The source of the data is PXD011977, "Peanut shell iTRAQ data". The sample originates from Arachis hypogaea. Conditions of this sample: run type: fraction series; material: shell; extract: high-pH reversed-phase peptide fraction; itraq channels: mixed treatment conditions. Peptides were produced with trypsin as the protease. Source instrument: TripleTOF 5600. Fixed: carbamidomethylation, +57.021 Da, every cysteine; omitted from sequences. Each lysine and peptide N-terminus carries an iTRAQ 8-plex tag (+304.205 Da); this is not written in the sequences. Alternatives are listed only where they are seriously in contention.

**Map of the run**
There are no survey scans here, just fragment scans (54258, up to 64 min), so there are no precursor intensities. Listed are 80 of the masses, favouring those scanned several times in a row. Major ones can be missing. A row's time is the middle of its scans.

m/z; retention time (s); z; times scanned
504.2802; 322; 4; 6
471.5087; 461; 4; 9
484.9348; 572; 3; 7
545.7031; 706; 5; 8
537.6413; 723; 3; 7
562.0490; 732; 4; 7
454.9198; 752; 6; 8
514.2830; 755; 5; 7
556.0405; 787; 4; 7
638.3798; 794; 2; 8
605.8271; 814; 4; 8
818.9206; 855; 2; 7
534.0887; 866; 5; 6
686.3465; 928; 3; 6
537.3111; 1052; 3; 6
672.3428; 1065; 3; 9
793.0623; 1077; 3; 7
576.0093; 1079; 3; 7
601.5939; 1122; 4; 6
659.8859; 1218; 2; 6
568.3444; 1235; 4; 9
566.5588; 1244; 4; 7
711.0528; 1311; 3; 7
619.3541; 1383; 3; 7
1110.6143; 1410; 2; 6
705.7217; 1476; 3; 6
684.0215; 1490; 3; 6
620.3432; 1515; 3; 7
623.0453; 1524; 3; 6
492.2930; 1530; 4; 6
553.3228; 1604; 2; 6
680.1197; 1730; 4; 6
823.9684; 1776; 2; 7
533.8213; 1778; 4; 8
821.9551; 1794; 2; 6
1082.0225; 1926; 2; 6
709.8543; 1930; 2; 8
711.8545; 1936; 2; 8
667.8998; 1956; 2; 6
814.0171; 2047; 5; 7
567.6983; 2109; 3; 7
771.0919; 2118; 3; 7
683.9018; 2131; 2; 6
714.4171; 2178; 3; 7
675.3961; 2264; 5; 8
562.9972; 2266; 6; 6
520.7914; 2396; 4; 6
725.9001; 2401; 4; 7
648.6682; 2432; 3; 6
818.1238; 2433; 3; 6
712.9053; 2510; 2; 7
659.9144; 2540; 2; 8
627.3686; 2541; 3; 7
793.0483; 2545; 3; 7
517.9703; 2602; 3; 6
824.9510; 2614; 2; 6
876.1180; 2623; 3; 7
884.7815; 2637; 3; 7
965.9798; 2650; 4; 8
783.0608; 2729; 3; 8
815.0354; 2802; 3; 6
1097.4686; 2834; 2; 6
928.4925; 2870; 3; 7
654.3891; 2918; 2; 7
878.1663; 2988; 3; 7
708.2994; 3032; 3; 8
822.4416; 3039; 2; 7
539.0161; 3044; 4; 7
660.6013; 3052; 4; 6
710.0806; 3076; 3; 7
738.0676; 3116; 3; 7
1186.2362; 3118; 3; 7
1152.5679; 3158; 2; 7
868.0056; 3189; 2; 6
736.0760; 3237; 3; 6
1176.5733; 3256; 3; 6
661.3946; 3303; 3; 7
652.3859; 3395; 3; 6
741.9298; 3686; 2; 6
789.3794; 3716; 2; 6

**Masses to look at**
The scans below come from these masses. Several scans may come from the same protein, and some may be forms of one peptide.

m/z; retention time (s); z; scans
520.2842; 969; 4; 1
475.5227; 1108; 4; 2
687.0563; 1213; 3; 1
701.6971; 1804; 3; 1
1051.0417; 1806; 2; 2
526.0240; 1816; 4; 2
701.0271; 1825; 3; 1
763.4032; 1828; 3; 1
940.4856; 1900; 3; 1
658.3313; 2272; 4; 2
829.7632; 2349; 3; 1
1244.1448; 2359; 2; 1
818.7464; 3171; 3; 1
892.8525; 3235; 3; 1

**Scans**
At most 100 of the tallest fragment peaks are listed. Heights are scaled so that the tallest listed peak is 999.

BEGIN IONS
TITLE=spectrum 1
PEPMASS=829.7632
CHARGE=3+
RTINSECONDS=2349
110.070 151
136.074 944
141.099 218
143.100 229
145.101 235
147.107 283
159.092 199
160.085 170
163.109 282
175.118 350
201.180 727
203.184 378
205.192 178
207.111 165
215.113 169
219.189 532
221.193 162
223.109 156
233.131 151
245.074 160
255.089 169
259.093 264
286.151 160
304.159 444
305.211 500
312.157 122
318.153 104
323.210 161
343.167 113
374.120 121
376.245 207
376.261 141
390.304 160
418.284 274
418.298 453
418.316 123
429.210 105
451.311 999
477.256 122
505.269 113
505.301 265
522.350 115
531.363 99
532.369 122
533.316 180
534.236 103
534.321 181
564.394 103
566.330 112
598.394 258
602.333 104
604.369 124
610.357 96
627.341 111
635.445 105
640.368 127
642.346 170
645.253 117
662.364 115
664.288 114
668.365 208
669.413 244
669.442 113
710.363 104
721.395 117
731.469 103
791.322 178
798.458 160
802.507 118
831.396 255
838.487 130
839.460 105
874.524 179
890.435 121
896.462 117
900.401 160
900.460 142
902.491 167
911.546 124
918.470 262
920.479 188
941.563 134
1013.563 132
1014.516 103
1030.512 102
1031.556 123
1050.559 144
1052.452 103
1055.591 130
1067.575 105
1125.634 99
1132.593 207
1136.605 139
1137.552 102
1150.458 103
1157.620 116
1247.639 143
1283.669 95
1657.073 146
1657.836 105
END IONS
Explained peaks: 451.31 is y1; 598.39 is y2; 669.41 is y3; 798.46 is y4; 911.55 is y5; 376.25 is b1; 505.30 is b2; 668.37 is b3; 1132.59 is b7; 640.37 is a3; 136.07 is imm(Y); 305.21 is tag ion
Assignment: AEYYSITDEEALEAFK
Assignment confidence: 99%
Close rivals: none in contention
From: Tryptophan synthase (Ahy_B01g051495, A0A445ALZ9)

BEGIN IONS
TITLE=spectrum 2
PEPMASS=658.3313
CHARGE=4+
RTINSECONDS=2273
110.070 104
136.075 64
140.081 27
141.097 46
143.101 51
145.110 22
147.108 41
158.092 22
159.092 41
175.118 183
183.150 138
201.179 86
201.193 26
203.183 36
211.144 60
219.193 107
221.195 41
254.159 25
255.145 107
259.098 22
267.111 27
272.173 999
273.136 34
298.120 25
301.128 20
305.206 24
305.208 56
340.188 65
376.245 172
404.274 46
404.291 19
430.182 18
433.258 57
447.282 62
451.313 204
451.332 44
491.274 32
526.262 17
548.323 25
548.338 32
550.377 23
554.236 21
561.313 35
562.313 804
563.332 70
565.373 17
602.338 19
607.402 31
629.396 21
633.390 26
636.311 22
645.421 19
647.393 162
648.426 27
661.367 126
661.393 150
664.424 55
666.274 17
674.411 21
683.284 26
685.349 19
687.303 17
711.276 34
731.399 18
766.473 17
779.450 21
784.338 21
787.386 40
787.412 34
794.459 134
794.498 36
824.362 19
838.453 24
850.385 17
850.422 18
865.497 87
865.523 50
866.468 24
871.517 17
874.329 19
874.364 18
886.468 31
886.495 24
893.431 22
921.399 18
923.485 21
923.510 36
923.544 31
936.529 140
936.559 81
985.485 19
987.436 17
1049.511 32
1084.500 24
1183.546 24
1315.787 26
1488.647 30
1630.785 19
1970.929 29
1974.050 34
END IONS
Explained peaks: 175.12 is y1; 272.17 is y2; 787.39 is y7; 886.47 is y8; 1049.51 is y9; 985.49 is y16++; 376.25 is b1; 447.28 is b2; 562.31 is b3; 661.39 is b4; 871.52 is b6; 158.09 is y1-NH3; 254.16 is y2-H2O; 255.15 is y2-NH3; 633.39 is a4; 183.15 is internal-PI-CO; 211.14 is internal-PI; 273.14 is internal-HY-CO; 301.13 is internal-HY; 340.19 is internal-PIE; 526.26 is internal-PIEW; 110.07 is imm(H); 136.08 is imm(Y); 159.09 is imm(W)
Assignment: AADVPIEWEEHYVGTEIDPR
Assignment confidence: 99%
Close rivals: none in contention
From: Isocitrate dehydrogenase [NAD] catalytic subunit 5 (Ahy_A09g046387, A0A445BPN2)
Probable second peptide in the scan: VGSVFAALGSDGGVK (3+), giving 548.34 is b3; 664.42 is y4; 779.45 is y5; 923.51 is y7

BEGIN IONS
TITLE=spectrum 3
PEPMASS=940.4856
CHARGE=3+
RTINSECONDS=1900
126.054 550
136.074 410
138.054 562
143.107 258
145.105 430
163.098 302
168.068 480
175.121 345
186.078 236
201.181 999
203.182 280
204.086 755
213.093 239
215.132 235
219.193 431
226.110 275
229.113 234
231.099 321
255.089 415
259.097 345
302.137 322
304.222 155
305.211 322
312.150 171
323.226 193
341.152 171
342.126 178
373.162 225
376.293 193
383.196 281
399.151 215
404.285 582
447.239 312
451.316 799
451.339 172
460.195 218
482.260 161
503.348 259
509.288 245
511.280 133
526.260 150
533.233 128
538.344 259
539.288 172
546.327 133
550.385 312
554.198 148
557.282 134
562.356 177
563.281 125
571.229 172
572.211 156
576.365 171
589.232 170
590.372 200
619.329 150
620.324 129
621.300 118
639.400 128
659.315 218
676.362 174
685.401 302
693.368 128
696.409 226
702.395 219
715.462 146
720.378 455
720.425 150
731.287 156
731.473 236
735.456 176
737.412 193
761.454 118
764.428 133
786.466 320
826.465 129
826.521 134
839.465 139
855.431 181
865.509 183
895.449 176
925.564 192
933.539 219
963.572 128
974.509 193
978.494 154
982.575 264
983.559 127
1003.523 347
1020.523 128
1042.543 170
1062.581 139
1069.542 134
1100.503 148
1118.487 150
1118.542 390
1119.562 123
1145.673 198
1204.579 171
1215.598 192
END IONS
Explained peaks: 451.32 is y1; 550.39 is y2; 925.56 is y5; 982.58 is y6; 1145.67 is y7; 737.41 is y11++; 619.33 is b3; 720.38 is b4; 1118.54 is b8; 1215.60 is b9; 1100.50 is b8-H2O; 136.07 is imm(Y); 305.21 is tag ion
Assignment: GQETPGEDPMVASAYGVEFVK
Assignment confidence: 99%
Close rivals: none in contention
From: Fibronectin type III-like domain-containing protein (Ahy_Scaffold1g107458, A0A444WVU0)

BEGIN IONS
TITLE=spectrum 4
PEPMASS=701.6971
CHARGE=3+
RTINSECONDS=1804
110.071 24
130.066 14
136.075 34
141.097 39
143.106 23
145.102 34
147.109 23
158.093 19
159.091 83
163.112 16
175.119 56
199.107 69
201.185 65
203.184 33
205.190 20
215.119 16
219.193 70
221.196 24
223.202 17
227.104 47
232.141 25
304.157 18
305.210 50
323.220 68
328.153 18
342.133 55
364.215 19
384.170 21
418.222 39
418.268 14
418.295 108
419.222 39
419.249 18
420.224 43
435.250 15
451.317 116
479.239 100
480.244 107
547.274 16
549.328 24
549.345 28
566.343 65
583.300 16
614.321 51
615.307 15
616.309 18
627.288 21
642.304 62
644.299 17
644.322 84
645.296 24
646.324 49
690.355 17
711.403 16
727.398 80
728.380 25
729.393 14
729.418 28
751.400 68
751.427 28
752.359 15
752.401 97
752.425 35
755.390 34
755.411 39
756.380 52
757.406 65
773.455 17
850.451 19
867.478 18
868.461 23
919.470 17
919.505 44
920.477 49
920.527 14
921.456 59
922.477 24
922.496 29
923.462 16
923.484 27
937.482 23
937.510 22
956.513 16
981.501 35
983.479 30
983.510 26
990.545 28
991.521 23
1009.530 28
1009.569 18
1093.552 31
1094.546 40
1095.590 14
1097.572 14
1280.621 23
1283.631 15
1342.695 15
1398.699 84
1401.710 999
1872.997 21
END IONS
Explained peaks: 451.32 is y1; 566.34 is y2; 752.43 is y3; 1093.55 is y6; 547.27 is y6++; 418.30 is b1; 549.35 is b2; 751.40 is b4; 850.45 is b5; 937.51 is b6; 549.33 is y2-NH3; 919.47 is b6-H2O; 159.09 is imm(W); 305.21 is tag ion; 752.40 is b4 13C; 920.48 is b6-H2O 13C; 1094.55 is y6 13C
Assignment: IMSDVSAPEDWDK via the M+2 peak
Assignment confidence: 90%
Close rivals: none in contention
From: Uncharacterized protein (Ahy_B06g081017, A0A444YJY3)

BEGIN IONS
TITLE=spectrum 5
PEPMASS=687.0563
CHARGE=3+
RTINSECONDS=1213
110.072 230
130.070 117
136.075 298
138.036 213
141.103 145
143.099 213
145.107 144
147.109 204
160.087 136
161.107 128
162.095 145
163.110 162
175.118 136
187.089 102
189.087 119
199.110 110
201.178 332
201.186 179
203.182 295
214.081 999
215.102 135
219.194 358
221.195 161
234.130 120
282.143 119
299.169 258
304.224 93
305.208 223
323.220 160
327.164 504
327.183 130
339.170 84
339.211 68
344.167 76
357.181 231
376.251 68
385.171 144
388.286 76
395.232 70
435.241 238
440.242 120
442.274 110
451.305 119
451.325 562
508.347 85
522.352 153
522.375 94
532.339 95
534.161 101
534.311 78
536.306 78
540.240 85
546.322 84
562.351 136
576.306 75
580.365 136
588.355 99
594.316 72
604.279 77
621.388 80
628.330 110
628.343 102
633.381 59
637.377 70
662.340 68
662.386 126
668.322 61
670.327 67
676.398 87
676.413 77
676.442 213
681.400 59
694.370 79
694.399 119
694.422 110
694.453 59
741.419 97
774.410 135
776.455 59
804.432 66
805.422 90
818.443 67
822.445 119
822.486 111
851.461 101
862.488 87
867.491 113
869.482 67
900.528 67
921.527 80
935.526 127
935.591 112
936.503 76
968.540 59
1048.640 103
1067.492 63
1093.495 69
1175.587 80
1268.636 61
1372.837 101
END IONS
Explained peaks: 451.33 is y1; 580.37 is y2; 637.38 is y3; 440.24 is y5++; 532.34 is b2; 534.31 is b7++; 562.35 is y2-H2O; 681.40 is precursor-NH3+++; 110.07 is imm(H)
Assignment: QVLVDHALQNGEK
Assignment confidence: 30%
Close rivals: anything else - 70%
From: Phenylalanine ammonia-lyase (Ahy_B09g099022, A0A444XSQ9), if the peptide is right

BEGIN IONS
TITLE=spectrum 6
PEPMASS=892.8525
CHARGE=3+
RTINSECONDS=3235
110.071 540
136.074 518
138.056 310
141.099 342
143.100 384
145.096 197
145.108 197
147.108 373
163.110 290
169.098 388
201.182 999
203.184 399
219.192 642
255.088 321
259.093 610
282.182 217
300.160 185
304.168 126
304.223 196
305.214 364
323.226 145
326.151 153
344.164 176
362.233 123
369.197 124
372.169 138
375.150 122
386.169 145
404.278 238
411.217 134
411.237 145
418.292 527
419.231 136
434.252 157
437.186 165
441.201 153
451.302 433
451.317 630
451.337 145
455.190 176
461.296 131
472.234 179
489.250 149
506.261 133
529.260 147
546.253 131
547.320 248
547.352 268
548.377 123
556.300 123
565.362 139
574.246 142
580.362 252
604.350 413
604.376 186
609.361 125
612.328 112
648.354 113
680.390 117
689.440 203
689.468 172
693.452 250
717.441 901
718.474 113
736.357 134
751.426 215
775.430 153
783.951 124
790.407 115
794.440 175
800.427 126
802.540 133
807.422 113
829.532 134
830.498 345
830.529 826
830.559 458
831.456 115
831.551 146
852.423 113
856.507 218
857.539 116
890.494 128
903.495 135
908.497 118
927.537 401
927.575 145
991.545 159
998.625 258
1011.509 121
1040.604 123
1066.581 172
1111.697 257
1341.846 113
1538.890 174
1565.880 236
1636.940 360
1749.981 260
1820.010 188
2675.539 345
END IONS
Explained peaks: 451.32 is y1; 580.36 is y2; 693.45 is y3; 856.51 is y4; 927.54 is y5; 418.29 is b1; 604.35 is b3; 717.44 is b4; 830.53 is b5; 927.58 is b6; 998.63 is b7; 1111.70 is b8; 1565.88 is b12; 1636.94 is b13; 1749.98 is b14; 831.46 is y12-NH3++; 282.18 is internal-IPA; 419.23 is internal-ALAY; 455.19 is internal-ETSH; 110.07 is imm(H); 136.07 is imm(Y); 305.21 is tag ion
Assignment: LEGIIPALETSHALAYLEK
Assignment confidence: 99%
Close rivals: none in contention
From: Tryptophan synthase (Ahy_B01g051495, A0A445ALZ9)

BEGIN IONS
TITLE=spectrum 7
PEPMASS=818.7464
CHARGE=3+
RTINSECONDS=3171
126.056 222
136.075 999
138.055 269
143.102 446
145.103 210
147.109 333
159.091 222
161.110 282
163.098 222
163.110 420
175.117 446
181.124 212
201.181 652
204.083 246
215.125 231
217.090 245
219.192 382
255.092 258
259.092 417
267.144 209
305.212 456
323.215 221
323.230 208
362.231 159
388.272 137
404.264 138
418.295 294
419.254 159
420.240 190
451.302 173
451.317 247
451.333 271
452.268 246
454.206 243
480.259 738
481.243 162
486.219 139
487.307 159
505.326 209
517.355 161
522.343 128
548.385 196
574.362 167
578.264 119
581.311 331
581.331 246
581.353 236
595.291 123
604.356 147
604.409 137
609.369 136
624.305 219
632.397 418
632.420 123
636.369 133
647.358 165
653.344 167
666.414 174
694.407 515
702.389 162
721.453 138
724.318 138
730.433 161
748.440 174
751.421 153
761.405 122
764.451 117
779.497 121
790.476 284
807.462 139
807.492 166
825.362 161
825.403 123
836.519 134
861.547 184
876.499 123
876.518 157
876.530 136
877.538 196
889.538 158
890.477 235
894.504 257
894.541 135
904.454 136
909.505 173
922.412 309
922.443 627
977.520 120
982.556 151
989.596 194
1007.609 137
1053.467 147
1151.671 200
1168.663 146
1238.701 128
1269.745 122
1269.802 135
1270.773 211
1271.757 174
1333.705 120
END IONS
Explained peaks: 175.12 is y1; 480.26 is y4; 595.29 is y5; 724.32 is y6; 825.36 is y7; 922.41 is y8; 1053.47 is y9; 581.33 is b2; 694.41 is b3; 807.49 is b4; 894.54 is b5; 1007.61 is b6; 1151.67 is b8; 1238.70 is b9; 578.26 is y5-NH3; 876.52 is b5-H2O; 989.60 is b6-H2O; 666.41 is a3; 779.50 is a4; 136.08 is imm(Y); 305.21 is tag ion
Assignment: FEILSLSGSYMPTEN[Deamidated]GFTR
Assignment confidence: 95%
Close rivals: none in contention
From: AT-hook motif nuclear-localized protein (Ahy_A05g023877, A0A445D4R5)

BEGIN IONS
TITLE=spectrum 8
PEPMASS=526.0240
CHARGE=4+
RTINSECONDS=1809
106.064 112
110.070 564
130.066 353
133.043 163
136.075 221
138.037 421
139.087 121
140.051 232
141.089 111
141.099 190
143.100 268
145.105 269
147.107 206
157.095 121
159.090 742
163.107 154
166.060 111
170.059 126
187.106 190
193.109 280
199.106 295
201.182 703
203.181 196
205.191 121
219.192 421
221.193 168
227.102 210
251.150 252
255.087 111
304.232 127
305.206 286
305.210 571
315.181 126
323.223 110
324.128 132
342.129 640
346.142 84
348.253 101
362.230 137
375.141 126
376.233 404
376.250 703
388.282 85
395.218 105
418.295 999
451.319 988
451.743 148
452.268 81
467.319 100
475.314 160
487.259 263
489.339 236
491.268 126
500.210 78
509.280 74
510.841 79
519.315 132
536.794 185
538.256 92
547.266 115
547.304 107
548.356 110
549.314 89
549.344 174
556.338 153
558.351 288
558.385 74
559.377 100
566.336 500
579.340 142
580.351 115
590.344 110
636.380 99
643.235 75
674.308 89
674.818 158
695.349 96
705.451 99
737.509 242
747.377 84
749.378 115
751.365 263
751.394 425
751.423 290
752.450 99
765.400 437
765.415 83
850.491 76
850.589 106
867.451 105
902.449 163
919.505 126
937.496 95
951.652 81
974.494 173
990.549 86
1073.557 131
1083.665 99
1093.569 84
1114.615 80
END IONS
Explained peaks: 451.32 is y1; 566.34 is y2; 867.45 is y4; 418.30 is b1; 549.34 is b2; 751.39 is b4; 937.50 is b6; 549.31 is y2-NH3; 342.13 is internal-PED; 643.24 is internal-PEDWD; 159.09 is imm(W); 305.21 is tag ion
Assignment: IMSDVSAPEDWDK
Assignment confidence: 99%
Close rivals: none in contention
From: Uncharacterized protein (Ahy_B06g081017, A0A444YJY3)

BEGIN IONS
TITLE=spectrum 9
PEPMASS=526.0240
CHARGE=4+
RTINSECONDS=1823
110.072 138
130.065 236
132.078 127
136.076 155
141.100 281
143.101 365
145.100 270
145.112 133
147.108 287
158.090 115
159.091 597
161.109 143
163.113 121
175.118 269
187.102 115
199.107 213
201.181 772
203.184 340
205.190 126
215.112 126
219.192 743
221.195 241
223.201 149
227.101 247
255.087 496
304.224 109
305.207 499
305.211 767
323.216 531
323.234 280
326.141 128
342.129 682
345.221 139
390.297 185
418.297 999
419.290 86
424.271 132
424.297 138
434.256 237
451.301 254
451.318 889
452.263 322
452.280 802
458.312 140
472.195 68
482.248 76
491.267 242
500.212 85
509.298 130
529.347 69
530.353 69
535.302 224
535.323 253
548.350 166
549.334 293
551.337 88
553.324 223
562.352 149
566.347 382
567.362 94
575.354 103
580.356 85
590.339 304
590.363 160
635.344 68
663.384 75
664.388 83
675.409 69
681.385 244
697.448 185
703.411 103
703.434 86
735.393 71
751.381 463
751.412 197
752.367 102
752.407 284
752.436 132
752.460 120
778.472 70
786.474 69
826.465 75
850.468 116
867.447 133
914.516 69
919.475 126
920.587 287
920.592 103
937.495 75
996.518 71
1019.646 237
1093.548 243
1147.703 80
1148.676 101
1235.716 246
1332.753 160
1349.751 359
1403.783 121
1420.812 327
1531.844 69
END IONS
Same precursor as scan 8 and at about the same time. Shared peaks include that scan's b1, b2, b4, b6, y1, y2 and y4.
Explained peaks: 451.32 is y1; 566.35 is y2; 752.44 is y3; 867.45 is y4; 1093.55 is y6; 418.30 is b1; 549.33 is b2; 751.38 is b4; 850.47 is b5; 937.50 is b6; 735.39 is y3-NH3; 919.48 is b6-H2O; 390.30 is a1; 342.13 is internal-PED; 159.09 is imm(W); 305.21 is tag ion
Assignment: IMSDVSAPEDWDK
Assignment confidence: 99%
Close rivals: none in contention
From: Uncharacterized protein (Ahy_B06g081017, A0A444YJY3)

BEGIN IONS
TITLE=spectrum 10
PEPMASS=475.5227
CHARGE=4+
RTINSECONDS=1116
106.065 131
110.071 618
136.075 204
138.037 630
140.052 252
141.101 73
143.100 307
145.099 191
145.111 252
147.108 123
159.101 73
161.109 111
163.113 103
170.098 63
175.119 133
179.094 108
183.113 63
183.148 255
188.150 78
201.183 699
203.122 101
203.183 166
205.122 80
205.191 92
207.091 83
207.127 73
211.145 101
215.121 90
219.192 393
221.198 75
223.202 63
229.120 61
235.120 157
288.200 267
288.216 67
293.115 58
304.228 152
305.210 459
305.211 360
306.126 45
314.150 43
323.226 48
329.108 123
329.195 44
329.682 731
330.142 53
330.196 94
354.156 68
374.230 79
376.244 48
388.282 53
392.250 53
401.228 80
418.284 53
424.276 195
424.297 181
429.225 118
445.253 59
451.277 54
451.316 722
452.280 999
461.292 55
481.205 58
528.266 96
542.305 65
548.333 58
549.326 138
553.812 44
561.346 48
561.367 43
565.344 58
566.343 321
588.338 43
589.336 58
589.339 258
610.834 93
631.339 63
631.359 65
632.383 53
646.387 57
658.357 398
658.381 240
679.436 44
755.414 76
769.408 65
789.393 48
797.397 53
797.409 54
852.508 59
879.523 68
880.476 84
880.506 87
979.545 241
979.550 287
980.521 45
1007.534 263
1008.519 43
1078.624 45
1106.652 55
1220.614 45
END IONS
Explained peaks: no assignments
Assignment: no peptide assigned

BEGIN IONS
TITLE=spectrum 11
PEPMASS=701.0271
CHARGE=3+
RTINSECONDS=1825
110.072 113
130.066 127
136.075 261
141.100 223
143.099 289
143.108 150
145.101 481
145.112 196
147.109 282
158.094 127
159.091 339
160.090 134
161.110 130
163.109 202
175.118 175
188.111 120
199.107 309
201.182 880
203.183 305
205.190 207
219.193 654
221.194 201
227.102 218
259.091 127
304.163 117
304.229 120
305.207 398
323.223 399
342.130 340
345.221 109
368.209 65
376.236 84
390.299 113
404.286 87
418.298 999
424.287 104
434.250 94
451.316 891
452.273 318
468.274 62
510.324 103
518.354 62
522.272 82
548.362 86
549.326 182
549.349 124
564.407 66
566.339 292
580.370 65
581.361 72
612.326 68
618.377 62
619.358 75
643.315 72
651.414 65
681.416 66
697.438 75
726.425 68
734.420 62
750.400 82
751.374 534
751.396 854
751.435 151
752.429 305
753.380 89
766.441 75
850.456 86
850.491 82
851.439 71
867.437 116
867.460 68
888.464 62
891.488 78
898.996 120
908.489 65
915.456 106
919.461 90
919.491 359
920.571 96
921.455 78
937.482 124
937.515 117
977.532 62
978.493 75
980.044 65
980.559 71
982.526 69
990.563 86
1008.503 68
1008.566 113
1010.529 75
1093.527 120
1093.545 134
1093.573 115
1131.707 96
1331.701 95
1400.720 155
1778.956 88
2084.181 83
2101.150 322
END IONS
The same neutral mass as scan 8, in a different charge state and at about the same time. Shared peaks include that scan's b1, b4, b6, y1, y2 and y4.
Explained peaks: 451.32 is y1; 566.34 is y2; 752.43 is y3; 867.46 is y4; 1093.55 is y6; 418.30 is b1; 549.33 is b2; 751.40 is b4; 850.46 is b5; 937.48 is b6; 734.42 is y3-H2O; 368.21 is y3-NH3++; 978.49 is y5-H2O; 919.49 is b6-H2O; 390.30 is a1; 342.13 is internal-PED; 159.09 is imm(W)
Assignment: IMSDVSAPEDWDK
Assignment confidence: 99%
Close rivals: none in contention
From: Uncharacterized protein (Ahy_B06g081017, A0A444YJY3)

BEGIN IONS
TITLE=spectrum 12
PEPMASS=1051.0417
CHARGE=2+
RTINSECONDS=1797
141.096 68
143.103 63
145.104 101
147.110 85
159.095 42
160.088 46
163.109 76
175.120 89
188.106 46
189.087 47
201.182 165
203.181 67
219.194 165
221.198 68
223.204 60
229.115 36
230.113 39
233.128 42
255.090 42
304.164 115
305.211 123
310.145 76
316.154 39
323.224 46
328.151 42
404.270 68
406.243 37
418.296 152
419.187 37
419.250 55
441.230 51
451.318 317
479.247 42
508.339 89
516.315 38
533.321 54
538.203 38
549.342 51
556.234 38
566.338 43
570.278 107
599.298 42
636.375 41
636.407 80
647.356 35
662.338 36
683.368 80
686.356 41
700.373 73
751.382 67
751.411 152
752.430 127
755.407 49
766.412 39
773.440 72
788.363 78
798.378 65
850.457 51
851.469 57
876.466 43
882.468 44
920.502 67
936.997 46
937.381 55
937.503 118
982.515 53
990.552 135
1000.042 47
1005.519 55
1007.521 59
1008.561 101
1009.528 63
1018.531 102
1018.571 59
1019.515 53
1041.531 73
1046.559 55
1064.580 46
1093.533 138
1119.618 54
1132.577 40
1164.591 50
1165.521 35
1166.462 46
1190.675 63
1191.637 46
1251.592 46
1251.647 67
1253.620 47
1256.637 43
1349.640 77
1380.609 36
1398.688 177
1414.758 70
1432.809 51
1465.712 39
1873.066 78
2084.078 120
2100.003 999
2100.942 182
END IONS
The same neutral mass as scan 8, at another charge and at about the same time. Recurring here: scan 8's b1, b2, b4, b6, y1 and y2.
Explained peaks: 451.32 is y1; 566.34 is y2; 752.43 is y3; 1093.53 is y6; 1164.59 is y7; 1251.59 is y8; 1465.71 is y10; 418.30 is b1; 549.34 is b2; 636.38 is b3; 751.38 is b4; 850.46 is b5; 937.50 is b6; 1349.64 is b10; 305.21 is tag ion
Assignment: IMSDVSAPEDWDK
Assignment confidence: 99%
Close rivals: none in contention
From: Uncharacterized protein (Ahy_B06g081017, A0A444YJY3)

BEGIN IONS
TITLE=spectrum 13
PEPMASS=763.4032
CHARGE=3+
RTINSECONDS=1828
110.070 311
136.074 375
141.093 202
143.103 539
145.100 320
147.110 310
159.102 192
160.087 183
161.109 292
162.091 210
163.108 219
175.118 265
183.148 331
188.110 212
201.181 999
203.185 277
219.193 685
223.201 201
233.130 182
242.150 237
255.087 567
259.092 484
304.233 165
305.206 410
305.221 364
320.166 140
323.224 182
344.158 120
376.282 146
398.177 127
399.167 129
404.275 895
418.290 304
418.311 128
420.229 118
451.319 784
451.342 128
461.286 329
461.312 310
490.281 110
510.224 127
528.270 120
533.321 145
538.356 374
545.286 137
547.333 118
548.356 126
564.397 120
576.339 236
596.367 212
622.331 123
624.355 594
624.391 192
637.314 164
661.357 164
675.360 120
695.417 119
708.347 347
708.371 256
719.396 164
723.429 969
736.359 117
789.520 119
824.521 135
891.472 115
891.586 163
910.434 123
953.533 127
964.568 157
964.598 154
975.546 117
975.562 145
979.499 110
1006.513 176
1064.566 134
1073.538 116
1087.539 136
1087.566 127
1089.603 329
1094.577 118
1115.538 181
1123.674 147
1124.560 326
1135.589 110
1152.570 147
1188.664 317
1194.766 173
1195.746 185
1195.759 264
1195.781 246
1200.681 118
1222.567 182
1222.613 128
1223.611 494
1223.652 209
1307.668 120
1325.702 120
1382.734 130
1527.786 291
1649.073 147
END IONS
Explained peaks: 451.32 is y1; 538.36 is y2; 953.53 is y6; 418.29 is b1; 547.33 is b2; 891.47 is b5; 1006.51 is b6; 1222.57 is b8
Assignment: LENTEDSELGNLMSK
Assignment confidence: 80%
Close rivals: anything else - 20%
From: Uncharacterized protein (Ahy_B03g066745, A0A445A4V0), if the peptide is right

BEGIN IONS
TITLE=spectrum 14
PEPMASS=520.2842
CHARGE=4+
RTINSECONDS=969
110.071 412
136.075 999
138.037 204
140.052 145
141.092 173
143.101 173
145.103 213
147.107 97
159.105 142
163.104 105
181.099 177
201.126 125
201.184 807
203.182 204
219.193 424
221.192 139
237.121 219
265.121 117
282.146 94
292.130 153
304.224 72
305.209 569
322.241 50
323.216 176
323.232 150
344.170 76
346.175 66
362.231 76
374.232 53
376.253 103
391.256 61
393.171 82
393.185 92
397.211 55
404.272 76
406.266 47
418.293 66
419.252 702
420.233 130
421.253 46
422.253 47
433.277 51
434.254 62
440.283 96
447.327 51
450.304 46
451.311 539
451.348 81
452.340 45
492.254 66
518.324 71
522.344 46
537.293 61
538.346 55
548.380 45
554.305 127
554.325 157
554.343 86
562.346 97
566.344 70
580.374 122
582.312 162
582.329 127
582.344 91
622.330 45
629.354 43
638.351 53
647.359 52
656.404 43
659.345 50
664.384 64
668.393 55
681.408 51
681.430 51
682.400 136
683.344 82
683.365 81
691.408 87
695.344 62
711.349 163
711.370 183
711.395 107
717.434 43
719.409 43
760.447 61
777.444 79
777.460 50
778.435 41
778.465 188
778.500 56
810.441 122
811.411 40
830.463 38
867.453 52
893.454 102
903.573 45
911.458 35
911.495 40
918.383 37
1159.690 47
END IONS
Explained peaks: no assignments
Assignment: no confident match

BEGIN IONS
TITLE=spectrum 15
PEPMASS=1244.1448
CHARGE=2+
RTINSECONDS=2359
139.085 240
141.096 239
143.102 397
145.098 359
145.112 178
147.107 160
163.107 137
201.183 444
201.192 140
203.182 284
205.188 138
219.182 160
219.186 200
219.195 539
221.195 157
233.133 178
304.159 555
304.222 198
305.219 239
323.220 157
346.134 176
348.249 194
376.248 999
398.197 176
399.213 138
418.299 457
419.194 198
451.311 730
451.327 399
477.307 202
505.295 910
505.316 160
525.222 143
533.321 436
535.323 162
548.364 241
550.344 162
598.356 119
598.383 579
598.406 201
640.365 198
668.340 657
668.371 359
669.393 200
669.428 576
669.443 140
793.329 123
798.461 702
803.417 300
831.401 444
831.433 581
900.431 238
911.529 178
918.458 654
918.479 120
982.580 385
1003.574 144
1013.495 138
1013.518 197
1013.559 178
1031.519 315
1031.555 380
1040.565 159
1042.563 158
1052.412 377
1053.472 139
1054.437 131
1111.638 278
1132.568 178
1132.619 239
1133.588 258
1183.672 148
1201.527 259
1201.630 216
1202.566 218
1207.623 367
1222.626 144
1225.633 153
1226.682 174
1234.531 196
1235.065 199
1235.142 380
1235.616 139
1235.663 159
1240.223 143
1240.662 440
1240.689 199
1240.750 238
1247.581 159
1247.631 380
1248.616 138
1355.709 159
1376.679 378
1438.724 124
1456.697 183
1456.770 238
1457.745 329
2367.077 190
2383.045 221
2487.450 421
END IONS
The same neutral mass as scan 1, in a different charge state and at about the same time. Recurring here: scan 1's b1, b2, b3, b7, y1, y2, y3 and y4.
Explained peaks: 451.31 is y1; 598.38 is y2; 669.43 is y3; 798.46 is y4; 982.58 is y6; 1111.64 is y7; 1240.66 is y8; 1355.71 is y9; 1456.77 is y10; 376.25 is b1; 505.30 is b2; 668.37 is b3; 831.43 is b4; 918.46 is b5; 1031.52 is b6; 1132.57 is b7; 1247.63 is b8; 1376.68 is b9; 1438.72 is y10-H2O; 900.43 is b5-H2O; 1013.52 is b6-H2O; 348.25 is a1; 477.31 is a2; 640.37 is a3; 1235.14 is precursor-H2O++; 1235.62 is precursor-NH3++
Assignment: AEYYSITDEEALEAFK
Assignment confidence: 99%
Close rivals: none in contention
From: Tryptophan synthase (Ahy_B01g051495, A0A445ALZ9)

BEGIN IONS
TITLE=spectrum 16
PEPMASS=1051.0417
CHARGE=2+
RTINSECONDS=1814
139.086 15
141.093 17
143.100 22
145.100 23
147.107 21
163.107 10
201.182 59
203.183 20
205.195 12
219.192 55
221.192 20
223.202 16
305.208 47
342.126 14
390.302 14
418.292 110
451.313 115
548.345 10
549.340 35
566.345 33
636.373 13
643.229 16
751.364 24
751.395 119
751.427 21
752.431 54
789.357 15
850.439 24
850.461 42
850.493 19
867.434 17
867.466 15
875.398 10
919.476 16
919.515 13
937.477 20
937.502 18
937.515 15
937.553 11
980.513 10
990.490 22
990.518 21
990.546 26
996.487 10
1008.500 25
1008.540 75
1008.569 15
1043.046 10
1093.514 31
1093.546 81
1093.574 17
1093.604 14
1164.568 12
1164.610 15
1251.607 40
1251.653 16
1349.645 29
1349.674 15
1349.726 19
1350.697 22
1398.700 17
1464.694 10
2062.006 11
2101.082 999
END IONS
The same precursor as scan 12 and at about the same time. Shared peaks include scan 12's b6, b10, y1, y2, y3, y6, y7 and y8.
Explained peaks: 451.31 is y1; 566.35 is y2; 752.43 is y3; 867.47 is y4; 996.49 is y5; 1093.55 is y6; 1164.57 is y7; 1251.61 is y8; 1350.70 is y9; 418.29 is b1; 549.34 is b2; 636.37 is b3; 751.40 is b4; 850.46 is b5; 937.50 is b6; 1008.54 is b7; 1349.65 is b10; 548.35 is y2-H2O; 850.44 is y4-NH3; 919.48 is b6-H2O; 990.52 is b7-H2O; 390.30 is a1; 2101.08 is precursor
Assignment: IMSDVSAPEDWDK
Assignment confidence: 99%
Close rivals: none in contention
From: Uncharacterized protein (Ahy_B06g081017, A0A444YJY3)

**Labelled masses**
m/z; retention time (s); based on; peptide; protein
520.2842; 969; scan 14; not assigned; -
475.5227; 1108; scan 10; not assigned; -
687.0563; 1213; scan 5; QVLVDHALQNGEK (only a guess); Phenylalanine ammonia-lyase (A0A444XSQ9), if the peptide is right
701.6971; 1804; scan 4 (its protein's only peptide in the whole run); IMSDVSAPEDWDK via the M+2 peak; Uncharacterized protein (A0A444YJY3) (rests on one peptide)
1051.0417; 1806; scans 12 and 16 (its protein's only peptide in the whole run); IMSDVSAPEDWDK; Uncharacterized protein (A0A444YJY3) (rests on one peptide)
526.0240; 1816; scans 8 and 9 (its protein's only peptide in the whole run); IMSDVSAPEDWDK; Uncharacterized protein (A0A444YJY3) (rests on one peptide)
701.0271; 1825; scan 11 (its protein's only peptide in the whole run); IMSDVSAPEDWDK; Uncharacterized protein (A0A444YJY3) (rests on one peptide)
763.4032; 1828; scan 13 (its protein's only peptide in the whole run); LENTEDSELGNLMSK (uncertain); Uncharacterized protein (A0A445A4V0), if the peptide is right (rests on one peptide)
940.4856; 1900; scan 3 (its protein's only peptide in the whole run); GQETPGEDPMVASAYGVEFVK; Fibronectin type III-like domain-containing protein (A0A444WVU0) (rests on one peptide)
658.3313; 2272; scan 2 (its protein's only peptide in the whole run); AADVPIEWEEHYVGTEIDPR; Isocitrate dehydrogenase [NAD] catalytic subunit 5 (A0A445BPN2) (rests on one peptide)
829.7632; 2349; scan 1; AEYYSITDEEALEAFK; Tryptophan synthase (A0A445ALZ9)
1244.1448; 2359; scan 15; AEYYSITDEEALEAFK; Tryptophan synthase (A0A445ALZ9)
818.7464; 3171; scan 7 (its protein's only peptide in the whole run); FEILSLSGSYMPTEN[Deamidated]GFTR; AT-hook motif nuclear-localized protein (A0A445D4R5) (rests on one peptide)
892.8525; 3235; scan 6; LEGIIPALETSHALAYLEK; Tryptophan synthase (A0A445ALZ9)

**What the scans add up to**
- Scans 1, 6 and 15: 2 peptides of Tryptophan synthase (Ahy_B01g051495, A0A445ALZ9). These scans cover residues 405-420 and 425-443 of its 475 residues.